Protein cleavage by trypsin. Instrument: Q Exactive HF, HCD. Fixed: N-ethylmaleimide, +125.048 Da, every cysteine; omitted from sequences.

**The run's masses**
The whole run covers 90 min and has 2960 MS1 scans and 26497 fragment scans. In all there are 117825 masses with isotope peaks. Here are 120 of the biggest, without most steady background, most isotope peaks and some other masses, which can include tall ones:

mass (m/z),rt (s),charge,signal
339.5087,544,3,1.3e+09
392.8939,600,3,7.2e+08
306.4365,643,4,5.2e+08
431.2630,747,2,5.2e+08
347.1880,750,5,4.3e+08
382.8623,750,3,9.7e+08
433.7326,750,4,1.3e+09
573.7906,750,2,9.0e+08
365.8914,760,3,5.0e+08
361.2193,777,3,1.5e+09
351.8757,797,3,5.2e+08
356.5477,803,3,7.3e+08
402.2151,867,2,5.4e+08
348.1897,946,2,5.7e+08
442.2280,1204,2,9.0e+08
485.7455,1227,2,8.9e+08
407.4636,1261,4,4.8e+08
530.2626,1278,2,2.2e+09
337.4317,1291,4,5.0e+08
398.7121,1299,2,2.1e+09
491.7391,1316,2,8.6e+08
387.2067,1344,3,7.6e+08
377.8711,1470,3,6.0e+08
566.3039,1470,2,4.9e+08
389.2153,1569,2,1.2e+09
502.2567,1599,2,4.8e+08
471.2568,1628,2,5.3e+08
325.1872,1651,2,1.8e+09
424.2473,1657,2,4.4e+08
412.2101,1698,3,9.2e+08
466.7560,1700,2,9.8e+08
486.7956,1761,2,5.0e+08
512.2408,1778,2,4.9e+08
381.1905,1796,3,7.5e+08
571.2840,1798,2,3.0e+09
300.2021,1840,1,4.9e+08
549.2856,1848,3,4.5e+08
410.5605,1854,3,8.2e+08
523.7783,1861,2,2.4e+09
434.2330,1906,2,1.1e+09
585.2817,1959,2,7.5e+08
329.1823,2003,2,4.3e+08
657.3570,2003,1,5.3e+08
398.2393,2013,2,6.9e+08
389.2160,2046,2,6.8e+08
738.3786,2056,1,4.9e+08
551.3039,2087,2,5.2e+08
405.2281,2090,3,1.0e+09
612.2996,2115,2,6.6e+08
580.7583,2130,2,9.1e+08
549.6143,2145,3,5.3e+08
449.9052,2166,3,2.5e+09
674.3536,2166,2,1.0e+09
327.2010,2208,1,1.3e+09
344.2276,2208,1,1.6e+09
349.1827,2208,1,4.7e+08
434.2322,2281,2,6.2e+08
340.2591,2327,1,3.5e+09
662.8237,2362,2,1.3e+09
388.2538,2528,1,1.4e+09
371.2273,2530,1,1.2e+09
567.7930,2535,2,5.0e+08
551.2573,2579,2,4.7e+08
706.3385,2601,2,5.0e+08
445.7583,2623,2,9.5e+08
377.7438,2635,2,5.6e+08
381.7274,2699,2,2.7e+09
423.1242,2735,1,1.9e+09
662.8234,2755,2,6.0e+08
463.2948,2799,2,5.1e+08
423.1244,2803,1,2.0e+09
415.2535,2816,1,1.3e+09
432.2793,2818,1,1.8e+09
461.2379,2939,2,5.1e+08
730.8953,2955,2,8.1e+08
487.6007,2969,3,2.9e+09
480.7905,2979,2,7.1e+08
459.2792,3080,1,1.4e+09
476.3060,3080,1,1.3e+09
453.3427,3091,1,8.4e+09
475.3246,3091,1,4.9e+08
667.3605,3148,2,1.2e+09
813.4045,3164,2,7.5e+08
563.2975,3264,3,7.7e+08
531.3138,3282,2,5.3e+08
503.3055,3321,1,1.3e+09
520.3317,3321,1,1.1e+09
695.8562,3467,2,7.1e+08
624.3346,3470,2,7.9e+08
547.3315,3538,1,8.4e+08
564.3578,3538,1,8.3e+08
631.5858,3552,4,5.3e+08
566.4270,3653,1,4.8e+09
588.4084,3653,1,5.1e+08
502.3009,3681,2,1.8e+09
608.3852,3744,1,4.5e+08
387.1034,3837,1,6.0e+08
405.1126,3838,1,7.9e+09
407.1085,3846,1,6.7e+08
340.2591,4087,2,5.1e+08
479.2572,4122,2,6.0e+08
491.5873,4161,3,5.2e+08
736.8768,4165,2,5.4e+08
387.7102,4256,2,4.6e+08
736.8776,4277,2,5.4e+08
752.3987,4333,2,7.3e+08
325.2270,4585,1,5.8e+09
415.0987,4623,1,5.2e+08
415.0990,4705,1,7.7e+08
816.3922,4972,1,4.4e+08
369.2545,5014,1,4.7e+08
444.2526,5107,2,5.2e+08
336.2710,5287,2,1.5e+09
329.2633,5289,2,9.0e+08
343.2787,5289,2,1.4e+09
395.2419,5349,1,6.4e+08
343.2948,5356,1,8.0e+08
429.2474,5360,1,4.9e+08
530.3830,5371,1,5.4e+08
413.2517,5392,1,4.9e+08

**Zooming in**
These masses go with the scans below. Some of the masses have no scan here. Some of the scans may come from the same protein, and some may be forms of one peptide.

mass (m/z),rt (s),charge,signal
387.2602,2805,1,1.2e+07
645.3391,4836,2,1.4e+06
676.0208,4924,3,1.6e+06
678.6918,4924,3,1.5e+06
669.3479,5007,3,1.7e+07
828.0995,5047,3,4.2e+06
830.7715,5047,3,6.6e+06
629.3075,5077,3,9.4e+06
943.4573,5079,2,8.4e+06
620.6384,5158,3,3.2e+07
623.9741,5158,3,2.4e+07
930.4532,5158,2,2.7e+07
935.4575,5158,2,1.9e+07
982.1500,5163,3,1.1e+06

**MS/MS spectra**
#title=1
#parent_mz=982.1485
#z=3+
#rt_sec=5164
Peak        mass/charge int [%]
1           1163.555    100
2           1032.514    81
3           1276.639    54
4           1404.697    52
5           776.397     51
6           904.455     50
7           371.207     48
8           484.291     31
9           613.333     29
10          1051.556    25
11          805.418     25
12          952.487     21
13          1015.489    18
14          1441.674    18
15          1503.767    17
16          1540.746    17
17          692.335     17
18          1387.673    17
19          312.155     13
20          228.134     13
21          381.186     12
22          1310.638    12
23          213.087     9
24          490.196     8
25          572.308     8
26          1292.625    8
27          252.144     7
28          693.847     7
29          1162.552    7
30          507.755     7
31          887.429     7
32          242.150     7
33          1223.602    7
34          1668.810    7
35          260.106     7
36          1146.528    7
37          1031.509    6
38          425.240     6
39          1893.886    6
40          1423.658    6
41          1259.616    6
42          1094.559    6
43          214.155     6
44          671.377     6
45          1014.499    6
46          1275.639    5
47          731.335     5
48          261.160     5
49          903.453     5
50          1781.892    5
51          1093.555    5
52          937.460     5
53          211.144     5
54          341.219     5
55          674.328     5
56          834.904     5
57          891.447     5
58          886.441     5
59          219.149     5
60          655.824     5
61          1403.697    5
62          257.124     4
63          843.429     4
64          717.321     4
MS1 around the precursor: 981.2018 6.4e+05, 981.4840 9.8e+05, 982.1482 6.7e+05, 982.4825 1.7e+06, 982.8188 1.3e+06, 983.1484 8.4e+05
Assigned peaks: internal PD 213.087, internal QL-CO 214.155, internal VQ 228.134, internal QL 242.150, b2 252.144, internal QQ 257.124, internal MQ 260.106, internal LF 261.160, internal PDV 312.155, internal VQL 341.219, y2 371.207, b3 381.186, internal PDVL 425.240, y3 484.291, y7-H2O^2 507.755, internal PDVLF 572.308, y4 613.333, b12^2 655.824, internal PDVLFV 671.377, b6-H2O 674.328, b6 692.335, y10-H2O^2 693.847, y5 776.397, b7 805.418, b15^2 834.904, y6-H2O 886.441, y6-NH3 887.429, b16^2 891.447, y6 904.455, b8 952.487, y7-H2O 1014.499, y7-NH3 1015.489, y7 1032.514, b9 1051.556, y8-NH3 1146.528, y8 1163.555, b11 1223.602, y9-NH3 1259.616, y9 1276.639, b12-H2O 1292.625, b12 1310.638, y10-NH3 1387.673, y10 1404.697, b13-H2O 1423.658, b13 1441.674, y11 1503.767, b14 1540.746, b15 1668.810, b16 1781.892, y15 1893.886
Ranked matches:
1. DK[+8.0142]EPDVLFVGDSMVQLMQQYEIWR[+10.0083] (99%)

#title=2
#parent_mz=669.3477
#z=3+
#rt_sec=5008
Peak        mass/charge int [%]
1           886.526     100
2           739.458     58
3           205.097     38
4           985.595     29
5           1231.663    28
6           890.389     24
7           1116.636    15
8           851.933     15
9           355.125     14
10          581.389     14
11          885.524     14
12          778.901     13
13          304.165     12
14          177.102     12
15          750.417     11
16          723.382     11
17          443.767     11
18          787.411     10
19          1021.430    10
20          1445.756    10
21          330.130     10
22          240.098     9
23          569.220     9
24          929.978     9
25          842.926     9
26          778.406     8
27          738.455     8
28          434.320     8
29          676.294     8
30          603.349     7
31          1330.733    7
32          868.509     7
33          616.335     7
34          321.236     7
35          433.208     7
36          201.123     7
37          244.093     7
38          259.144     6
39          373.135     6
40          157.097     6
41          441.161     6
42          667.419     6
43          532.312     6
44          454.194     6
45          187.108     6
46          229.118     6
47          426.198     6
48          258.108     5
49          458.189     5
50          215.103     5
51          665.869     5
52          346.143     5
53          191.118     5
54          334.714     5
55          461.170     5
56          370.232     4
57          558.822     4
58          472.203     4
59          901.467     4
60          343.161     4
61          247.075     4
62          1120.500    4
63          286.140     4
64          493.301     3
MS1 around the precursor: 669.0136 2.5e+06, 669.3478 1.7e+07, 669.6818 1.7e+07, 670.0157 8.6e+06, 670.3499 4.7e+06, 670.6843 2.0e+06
Assigned peaks: internal GV 157.097, a2 177.102, internal DV-CO 187.108, internal VE-CO 201.123, b2 205.097, internal DV 215.103, internal VE 229.118, internal EQ-H2O 240.098, internal QD 244.093, internal DM 247.075, internal EQ 258.108, internal GVE 286.140, b3 304.165, y2 321.236, internal DVD 330.130, y5^2 334.714, internal QDV 343.161, internal VDM 346.143, internal EQD-H2O 355.125, y6^2 370.232, internal EQD 373.135, b4 433.208, y3 434.320, y7^2 443.767, internal QDVD 458.189, internal DVDM 461.170, internal VEQD 472.203, y8^2 493.301, y9^2 558.822, y4 581.389, y10^2 616.335, y11^2 665.869, b6 676.294, y12^2 723.382, y6 739.458, y13-H2O^2 778.406, y13-NH3^2 778.901, y13^2 787.411, y14-H2O^2 842.926, y14^2 851.933, y7-H2O 868.509, y7 886.526, b8 890.389, y15^2 901.467, y16^2 929.978, y8 985.595, b9 1021.430, y9 1116.636, b10 1120.500, y10 1231.663, y11 1330.733, y12 1445.756
Ranked matches:
1. FGVEQDVDMVFASFIR[+10.0083]K[+8.0142] (99%)

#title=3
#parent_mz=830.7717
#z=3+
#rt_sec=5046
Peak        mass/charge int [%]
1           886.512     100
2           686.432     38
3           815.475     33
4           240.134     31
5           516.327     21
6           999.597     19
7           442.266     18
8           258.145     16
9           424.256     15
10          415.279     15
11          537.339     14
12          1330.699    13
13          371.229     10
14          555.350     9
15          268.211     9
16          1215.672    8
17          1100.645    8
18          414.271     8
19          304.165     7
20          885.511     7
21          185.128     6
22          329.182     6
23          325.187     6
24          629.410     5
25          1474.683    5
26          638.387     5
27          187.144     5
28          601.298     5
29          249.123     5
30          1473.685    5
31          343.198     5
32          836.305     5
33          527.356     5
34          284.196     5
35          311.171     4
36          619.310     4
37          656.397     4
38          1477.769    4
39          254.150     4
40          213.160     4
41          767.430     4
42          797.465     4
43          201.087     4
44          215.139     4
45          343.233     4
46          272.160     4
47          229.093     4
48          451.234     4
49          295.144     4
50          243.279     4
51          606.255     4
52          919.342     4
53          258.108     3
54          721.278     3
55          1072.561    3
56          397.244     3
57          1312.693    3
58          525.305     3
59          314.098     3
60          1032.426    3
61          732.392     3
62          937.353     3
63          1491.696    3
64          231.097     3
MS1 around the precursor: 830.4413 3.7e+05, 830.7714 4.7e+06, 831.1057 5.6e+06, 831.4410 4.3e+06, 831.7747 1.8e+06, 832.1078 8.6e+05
Assigned peaks: internal LA 185.128, internal LT-CO 187.144, internal AE 201.087, internal VL 213.160, internal LT 215.139, internal NN 229.093, internal TE 231.097, b3-H2O 240.134, internal TF 249.123, internal GIT-H2O 254.150, internal AEG 258.108, b3 258.145, y2 268.211, internal GIT 272.160, internal VLA 284.196, a4 343.233, b4 371.229, a5 414.271, y3 415.279, b5-H2O 424.256, b5 442.266, y4 516.327, a6 527.356, b6-H2O 537.339, b6 555.350, y5 629.410, b7-H2O 638.387, b7 656.397, y6 686.432, b8-H2O 767.430, y7-H2O 797.465, y7 815.475, y8 886.512, y9 999.597, y10 1100.645, y11 1215.672, y12-H2O 1312.693, y12 1330.699, b14-H2O 1473.685, b14-H2O iso1 1474.683, y13 1477.769, b14 1491.696
Ranked matches:
1. GTVLALTENNFDDTIAEGITFIK[+8.0142] (90%)

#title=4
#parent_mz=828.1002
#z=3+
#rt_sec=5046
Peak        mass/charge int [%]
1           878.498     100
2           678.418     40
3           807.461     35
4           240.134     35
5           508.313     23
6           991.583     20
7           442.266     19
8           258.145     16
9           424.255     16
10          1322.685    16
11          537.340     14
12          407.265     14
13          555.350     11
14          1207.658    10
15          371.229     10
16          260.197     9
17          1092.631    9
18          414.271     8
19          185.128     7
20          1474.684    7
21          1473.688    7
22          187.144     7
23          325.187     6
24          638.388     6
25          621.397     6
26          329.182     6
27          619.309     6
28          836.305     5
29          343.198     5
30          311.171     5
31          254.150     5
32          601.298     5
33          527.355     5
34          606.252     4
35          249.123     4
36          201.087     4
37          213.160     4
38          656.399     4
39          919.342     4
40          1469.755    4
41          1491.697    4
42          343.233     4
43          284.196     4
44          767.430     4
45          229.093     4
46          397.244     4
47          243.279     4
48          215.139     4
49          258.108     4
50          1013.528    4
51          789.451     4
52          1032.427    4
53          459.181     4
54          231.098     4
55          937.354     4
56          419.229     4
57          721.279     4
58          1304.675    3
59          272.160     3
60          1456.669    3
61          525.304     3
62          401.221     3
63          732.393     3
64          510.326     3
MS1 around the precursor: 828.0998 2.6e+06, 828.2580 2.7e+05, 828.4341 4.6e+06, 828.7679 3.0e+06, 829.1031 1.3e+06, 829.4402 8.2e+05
Compared with scan 3, this peptide measures about 8.01 Da lighter. The peaks in common include that scan's b3, b4, b5, b6, b7 and b14. Shifted by that mass: scan 3's y2 to 260.197, y3 to 407.265, y4 to 508.313, y5 to 621.397, y6 to 678.418.
Assigned peaks: internal LA 185.128, internal LT-CO 187.144, internal AE 201.087, internal VL 213.160, internal LT 215.139, internal NN 229.093, internal TE 231.098, b3-H2O 240.134, internal TF 249.123, internal GIT-H2O 254.150, internal AEG 258.108, b3 258.145, y2 260.197, internal GIT 272.160, internal VLA 284.196, a4 343.233, b4 371.229, y3 407.265, a5 414.271, internal GITF 419.229, b5-H2O 424.255, b5 442.266, internal TENN 459.181, y4 508.313, a6 527.355, b6-H2O 537.340, b6 555.350, y5 621.397, b7-H2O 638.388, b7 656.399, y6 678.418, b8-H2O 767.430, y7-H2O 789.451, y7 807.461, y8 878.498, y9 991.583, b10 1013.528, y10 1092.631, y11 1207.658, y12-H2O 1304.675, y12 1322.685, y13 1469.755, b14-H2O 1473.688, b14-H2O iso1 1474.684, b14 1491.697
Ranked matches:
1. GTVLALTENNFDDTIAEGITFIK (99%)

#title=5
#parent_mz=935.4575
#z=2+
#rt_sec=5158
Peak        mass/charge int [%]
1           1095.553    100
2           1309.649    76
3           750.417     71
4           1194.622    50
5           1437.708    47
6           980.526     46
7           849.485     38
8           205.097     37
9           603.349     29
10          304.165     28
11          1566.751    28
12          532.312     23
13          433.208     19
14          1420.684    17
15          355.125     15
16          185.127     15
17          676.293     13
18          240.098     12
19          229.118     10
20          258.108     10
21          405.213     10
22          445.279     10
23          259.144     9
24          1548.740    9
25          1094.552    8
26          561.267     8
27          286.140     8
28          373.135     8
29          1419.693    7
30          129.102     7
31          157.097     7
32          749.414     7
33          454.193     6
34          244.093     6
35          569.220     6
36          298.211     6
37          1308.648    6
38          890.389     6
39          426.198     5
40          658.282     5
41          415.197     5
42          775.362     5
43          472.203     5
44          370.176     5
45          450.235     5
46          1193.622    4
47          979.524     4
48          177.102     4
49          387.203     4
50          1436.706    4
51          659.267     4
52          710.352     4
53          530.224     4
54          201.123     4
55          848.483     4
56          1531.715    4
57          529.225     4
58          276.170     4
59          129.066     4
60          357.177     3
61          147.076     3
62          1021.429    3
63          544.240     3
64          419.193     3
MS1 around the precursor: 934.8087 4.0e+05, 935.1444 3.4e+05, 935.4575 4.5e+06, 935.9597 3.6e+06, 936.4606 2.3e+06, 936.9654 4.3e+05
Relative to scan 2, this peptide measures about 136.12 Da lighter. Recurring here: scan 2's b2, b3, b4, b6, b8 and b9. Shifted by that mass: scan 2's y4 to 445.279 (y3 here), y6 to 603.349 (y5 here), y7 to 750.417 (y6 here), y8 to 849.485 (y7 here), y9 to 980.526 (y8 here).
Assigned peaks: internal GV-CO 129.102, internal GV 157.097, a2 177.102, y1 185.127, internal VE-CO 201.123, b2 205.097, internal VE 229.118, internal EQ-H2O 240.098, internal QD 244.093, internal EQ 258.108, a3 276.170, internal GVE 286.140, y2 298.211, b3 304.165, internal EQD-H2O 355.125, internal VEQ 357.177, internal EQD 373.135, a4 405.213, b4-H2O 415.197, b4 433.208, y3 445.279, internal VEQD 472.203, y4 532.312, b5-NH3 544.240, b5 561.267, y5 603.349, b6-H2O 658.282, b6-NH3 659.267, b6 676.293, y12-H2O^2 710.352, y6 750.417, b7 775.362, y7 849.485, b8 890.389, y8 980.526, b9 1021.429, y9 1095.553, y10 1194.622, y11 1309.649, y12-H2O 1419.693, y12-NH3 1420.684, y12 1437.708, y13-H2O 1548.740, y13 1566.751
Ranked matches:
1. FGVEQDVDMVFASFIR[+10.0083] (99%)

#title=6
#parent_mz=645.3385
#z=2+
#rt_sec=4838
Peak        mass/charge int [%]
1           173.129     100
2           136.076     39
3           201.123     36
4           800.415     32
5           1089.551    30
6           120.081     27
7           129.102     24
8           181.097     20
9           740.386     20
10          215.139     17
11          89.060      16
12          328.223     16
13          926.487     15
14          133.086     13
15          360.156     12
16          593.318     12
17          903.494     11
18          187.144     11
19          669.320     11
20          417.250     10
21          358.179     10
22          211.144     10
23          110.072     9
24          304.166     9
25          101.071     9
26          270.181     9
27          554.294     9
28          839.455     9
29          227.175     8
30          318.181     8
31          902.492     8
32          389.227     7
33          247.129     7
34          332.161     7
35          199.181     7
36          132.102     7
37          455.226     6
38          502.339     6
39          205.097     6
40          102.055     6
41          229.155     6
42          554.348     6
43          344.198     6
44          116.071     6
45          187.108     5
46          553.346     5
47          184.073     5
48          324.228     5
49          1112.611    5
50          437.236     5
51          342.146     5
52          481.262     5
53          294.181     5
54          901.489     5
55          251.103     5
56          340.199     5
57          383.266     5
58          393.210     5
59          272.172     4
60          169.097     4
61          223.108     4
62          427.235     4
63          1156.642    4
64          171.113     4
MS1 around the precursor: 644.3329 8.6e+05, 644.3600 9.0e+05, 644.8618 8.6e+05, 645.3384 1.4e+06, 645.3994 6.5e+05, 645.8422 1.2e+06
Assigned peaks: F immonium 120.081, Y immonium 136.076, internal SV-H2O 169.097, a2 173.129, internal SV 187.108, b2 201.123, internal FG 205.097, internal YS-CO 223.108, internal YS 251.103, internal VFG 304.166, y3 389.227, y5 593.318, y6 740.386, y7 839.455, y8 926.487, y9 1089.551
Ranked matches:
1. TVYSVFGFSFK[+8.0142] (99%)

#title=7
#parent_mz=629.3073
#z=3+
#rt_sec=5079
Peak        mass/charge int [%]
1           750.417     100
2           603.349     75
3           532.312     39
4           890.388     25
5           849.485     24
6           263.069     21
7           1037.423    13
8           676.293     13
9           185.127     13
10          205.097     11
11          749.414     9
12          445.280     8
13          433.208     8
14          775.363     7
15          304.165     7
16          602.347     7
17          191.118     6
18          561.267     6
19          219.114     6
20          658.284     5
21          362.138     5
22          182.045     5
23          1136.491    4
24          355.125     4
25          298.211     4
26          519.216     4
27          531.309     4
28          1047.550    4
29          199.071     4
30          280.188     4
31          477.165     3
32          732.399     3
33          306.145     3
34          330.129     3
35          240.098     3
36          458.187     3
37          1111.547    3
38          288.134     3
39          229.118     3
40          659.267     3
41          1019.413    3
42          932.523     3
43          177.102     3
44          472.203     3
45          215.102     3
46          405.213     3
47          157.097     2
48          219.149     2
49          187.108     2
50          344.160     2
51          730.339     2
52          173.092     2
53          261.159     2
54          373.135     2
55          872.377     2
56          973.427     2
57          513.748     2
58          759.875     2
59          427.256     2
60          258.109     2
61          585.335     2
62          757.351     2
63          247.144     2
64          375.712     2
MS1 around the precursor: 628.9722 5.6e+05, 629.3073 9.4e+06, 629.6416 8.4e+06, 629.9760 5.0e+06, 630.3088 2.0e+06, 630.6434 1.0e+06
Compared with scan 5, the neutral mass is about 16.00 Da heavier. The peaks in common include scan 5's b8, y1, y2, y3, y4, y5, y6 and y7. Shifted by that mass: scan 5's b9 to 1037.423, y9 to 1111.547.
Assigned peaks: internal GV 157.097, a2 177.102, y1 185.127, internal DV-CO 187.108, internal FA-CO 191.118, b2 205.097, internal DV 215.102, internal FA 219.114, internal VF-CO 219.149, internal VE 229.118, internal EQ-H2O 240.098, internal VF 247.144, internal EQ 258.109, internal FI 261.159, internal DM[+15.9949] 263.069, internal FAS-H2O 288.134, y2 298.211, b3 304.165, internal FAS 306.145, internal DVD 330.129, internal EQD-H2O 355.125, internal VDM[+15.9949] 362.138, internal EQD 373.135, y6^2 375.712, a4 405.213, b4 433.208, y3 445.280, internal QDVD 458.187, internal VEQD 472.203, internal DVDM[+15.9949] 477.165, y4 532.312, b5 561.267, y5-H2O 585.335, y5 603.349, b6-H2O 658.284, b6-NH3 659.267, b6 676.293, y6-H2O 732.399, y6 750.417, b7-H2O 757.351, b7 775.363, y7 849.485, b8-H2O 872.377, b8 890.388, y8-CH4SO 932.523, b9-CH4SO 973.427, b9-H2O 1019.413, b9 1037.423, y9-CH4SO 1047.550, y9 1111.547, b10 1136.491
Ranked matches:
1. FGVEQDVDM[+15.9949]VFASFIR[+10.0083] (99%)

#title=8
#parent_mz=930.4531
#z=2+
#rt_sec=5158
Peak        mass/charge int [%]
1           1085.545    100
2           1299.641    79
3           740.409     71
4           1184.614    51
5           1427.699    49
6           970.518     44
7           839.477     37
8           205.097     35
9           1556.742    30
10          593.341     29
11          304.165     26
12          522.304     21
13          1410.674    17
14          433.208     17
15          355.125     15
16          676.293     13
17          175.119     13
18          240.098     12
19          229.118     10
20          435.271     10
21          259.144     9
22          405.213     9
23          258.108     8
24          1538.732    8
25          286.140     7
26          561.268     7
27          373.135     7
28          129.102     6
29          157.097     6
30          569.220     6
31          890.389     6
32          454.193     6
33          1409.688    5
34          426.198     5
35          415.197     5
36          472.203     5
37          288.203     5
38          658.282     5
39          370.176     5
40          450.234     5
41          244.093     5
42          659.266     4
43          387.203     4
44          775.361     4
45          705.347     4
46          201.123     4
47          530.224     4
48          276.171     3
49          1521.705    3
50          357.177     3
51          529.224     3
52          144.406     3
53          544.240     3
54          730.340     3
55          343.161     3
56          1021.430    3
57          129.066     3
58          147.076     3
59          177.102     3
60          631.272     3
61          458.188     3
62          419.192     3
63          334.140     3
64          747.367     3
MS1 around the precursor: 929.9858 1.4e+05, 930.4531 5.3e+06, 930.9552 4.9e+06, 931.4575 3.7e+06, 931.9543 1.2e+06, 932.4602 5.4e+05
Relative to scan 5, this peptide measures about 10.01 Da lighter. Shared peaks include scan 5's b2, b3, b4, b5, b6, b7, b8 and b9. Moved by the same mass: scan 5's y1 to 175.119, y2 to 288.203, y3 to 435.271, y4 to 522.304, y5 to 593.341.
Assigned peaks: internal GV-CO 129.102, internal GV 157.097, y1 175.119, a2 177.102, internal VE-CO 201.123, b2 205.097, internal VE 229.118, internal EQ-H2O 240.098, internal QD 244.093, internal EQ 258.108, a3 276.171, internal GVE 286.140, y2 288.203, b3 304.165, internal QDV 343.161, internal EQD-H2O 355.125, internal VEQ 357.177, internal EQD 373.135, a4 405.213, b4-H2O 415.197, b4 433.208, y3 435.271, internal QDVD 458.188, internal VEQD 472.203, y4 522.304, b5-NH3 544.240, b5 561.268, y5 593.341, b6-H2O 658.282, b6-NH3 659.266, b6 676.293, y12-H2O^2 705.347, y6 740.409, a7 747.367, b7 775.361, y7 839.477, b8 890.389, y8 970.518, b9 1021.430, y9 1085.545, y10 1184.614, y11 1299.641, y12-H2O 1409.688, y12-NH3 1410.674, y12 1427.699, y13-H2O 1538.732, y13 1556.742
Ranked matches:
1. FGVEQDVDMVFASFIR (99%)

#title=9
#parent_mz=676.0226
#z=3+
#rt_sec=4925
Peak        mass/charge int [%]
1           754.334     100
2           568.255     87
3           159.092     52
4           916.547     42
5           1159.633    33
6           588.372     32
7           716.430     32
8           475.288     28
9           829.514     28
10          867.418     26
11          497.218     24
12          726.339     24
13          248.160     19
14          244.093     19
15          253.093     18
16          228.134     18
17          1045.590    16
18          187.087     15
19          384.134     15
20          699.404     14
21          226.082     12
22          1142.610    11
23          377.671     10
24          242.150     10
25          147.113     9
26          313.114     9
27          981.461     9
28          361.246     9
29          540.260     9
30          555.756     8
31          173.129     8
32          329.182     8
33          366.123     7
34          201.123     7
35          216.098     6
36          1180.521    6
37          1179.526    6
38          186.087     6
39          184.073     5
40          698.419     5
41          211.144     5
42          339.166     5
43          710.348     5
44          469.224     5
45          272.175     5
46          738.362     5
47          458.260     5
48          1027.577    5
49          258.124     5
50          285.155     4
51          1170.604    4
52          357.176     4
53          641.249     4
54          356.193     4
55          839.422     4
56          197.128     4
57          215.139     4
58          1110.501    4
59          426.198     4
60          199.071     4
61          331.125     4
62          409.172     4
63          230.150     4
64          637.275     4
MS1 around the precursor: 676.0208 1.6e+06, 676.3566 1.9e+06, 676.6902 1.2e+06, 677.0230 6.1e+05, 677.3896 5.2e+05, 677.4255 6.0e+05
Assigned peaks: y1 147.113, W immonium 159.092, internal SL-CO 173.129, internal LT-H2O 197.128, internal SL 201.123, internal LT 215.139, internal NE-CO 216.098, internal NE-H2O 226.082, internal IN 228.134, y2-H2O 230.150, internal LQ 242.150, internal NE 244.093, y2 248.160, b2 253.093, internal AW 258.124, internal NES-H2O 313.114, internal SLQ 329.182, internal NES 331.125, internal INE-H2O 339.166, internal QLN 356.193, internal INE 357.176, y3 361.246, b3-H2O 366.123, b6^2 377.671, b3 384.134, y4-NH3 458.260, a4 469.224, y4 475.288, b4 497.218, a5 540.260, b9^2 555.756, b5 568.255, y5 588.372, y6-H2O 698.419, y6-NH3 699.404, y6 716.430, a6 726.339, b6 754.334, y7 829.514, a7 839.422, b7 867.418, y8 916.547, b8 981.461, y9-H2O 1027.577, y9 1045.590, b9 1110.501, y10-NH3 1142.610, y10 1159.633, b10-H2O 1179.526, b10-H2O iso1 1180.521
Ranked matches:
1. HDMLAWINESLQLNLTK (99%)

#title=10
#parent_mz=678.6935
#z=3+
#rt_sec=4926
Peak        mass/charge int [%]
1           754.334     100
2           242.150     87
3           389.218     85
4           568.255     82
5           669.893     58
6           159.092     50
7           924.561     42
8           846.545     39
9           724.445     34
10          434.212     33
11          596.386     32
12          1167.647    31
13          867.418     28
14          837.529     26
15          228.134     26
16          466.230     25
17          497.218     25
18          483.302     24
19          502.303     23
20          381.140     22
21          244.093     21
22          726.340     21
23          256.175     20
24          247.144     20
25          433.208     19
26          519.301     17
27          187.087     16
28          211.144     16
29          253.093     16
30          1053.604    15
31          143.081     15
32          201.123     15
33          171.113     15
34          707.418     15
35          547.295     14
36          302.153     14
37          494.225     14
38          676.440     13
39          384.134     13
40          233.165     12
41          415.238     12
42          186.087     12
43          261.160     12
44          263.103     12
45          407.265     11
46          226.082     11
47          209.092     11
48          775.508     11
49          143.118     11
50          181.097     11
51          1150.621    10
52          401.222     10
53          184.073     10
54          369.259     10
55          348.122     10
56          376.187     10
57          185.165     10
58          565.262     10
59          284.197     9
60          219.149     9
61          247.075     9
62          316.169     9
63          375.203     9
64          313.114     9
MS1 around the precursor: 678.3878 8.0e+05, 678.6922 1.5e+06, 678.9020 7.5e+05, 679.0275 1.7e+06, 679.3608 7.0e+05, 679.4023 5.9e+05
Relative to scan 9, this peptide measures about 8.01 Da heavier. The peaks in common include that scan's b2, b3, b4, b5, b6 and b7. Shifted by that mass: that scan's y2 to 256.175, y3 to 369.259, y4 to 483.302, y5 to 596.386, y6 to 724.445.
Assigned peaks: W immonium 159.092, internal SL 201.123, internal NE-H2O 226.082, internal IN 228.134, internal LQ 242.150, internal NE 244.093, internal DM 247.075, b2 253.093, y2 256.175, internal MLA 316.169, y3 369.259, b3 384.134, b7^2 434.212, y4 483.302, b4 497.218, b5 568.255, y5 596.386, y6-NH3 707.418, y6 724.445, a6 726.340, b6 754.334, y7 837.529, b7 867.418, y8 924.561, y9 1053.604, y10-NH3 1150.621, y10 1167.647
Ranked matches:
1. HDMLAWINESLQLNLTK[+8.0142] (99%)

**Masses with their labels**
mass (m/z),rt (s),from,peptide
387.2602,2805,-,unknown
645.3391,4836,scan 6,TVYSVFGFSFK[+8.0142]
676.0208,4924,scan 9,HDMLAWINESLQLNLTK
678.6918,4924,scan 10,HDMLAWINESLQLNLTK[+8.0142]
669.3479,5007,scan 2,FGVEQDVDMVFASFIR[+10.0083]K[+8.0142]
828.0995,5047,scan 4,GTVLALTENNFDDTIAEGITFIK
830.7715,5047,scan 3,GTVLALTENNFDDTIAEGITFIK[+8.0142]
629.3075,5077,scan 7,FGVEQDVDM[+15.9949]VFASFIR[+10.0083]
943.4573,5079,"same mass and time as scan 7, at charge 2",FGVEQDVDM[+15.9949]VFASFIR[+10.0083]
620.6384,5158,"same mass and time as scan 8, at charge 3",FGVEQDVDMVFASFIR
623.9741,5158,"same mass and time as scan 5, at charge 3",FGVEQDVDMVFASFIR[+10.0083]
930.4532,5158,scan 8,FGVEQDVDMVFASFIR
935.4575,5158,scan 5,FGVEQDVDMVFASFIR[+10.0083]
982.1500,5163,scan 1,DK[+8.0142]EPDVLFVGDSMVQLMQQYEIWR[+10.0083]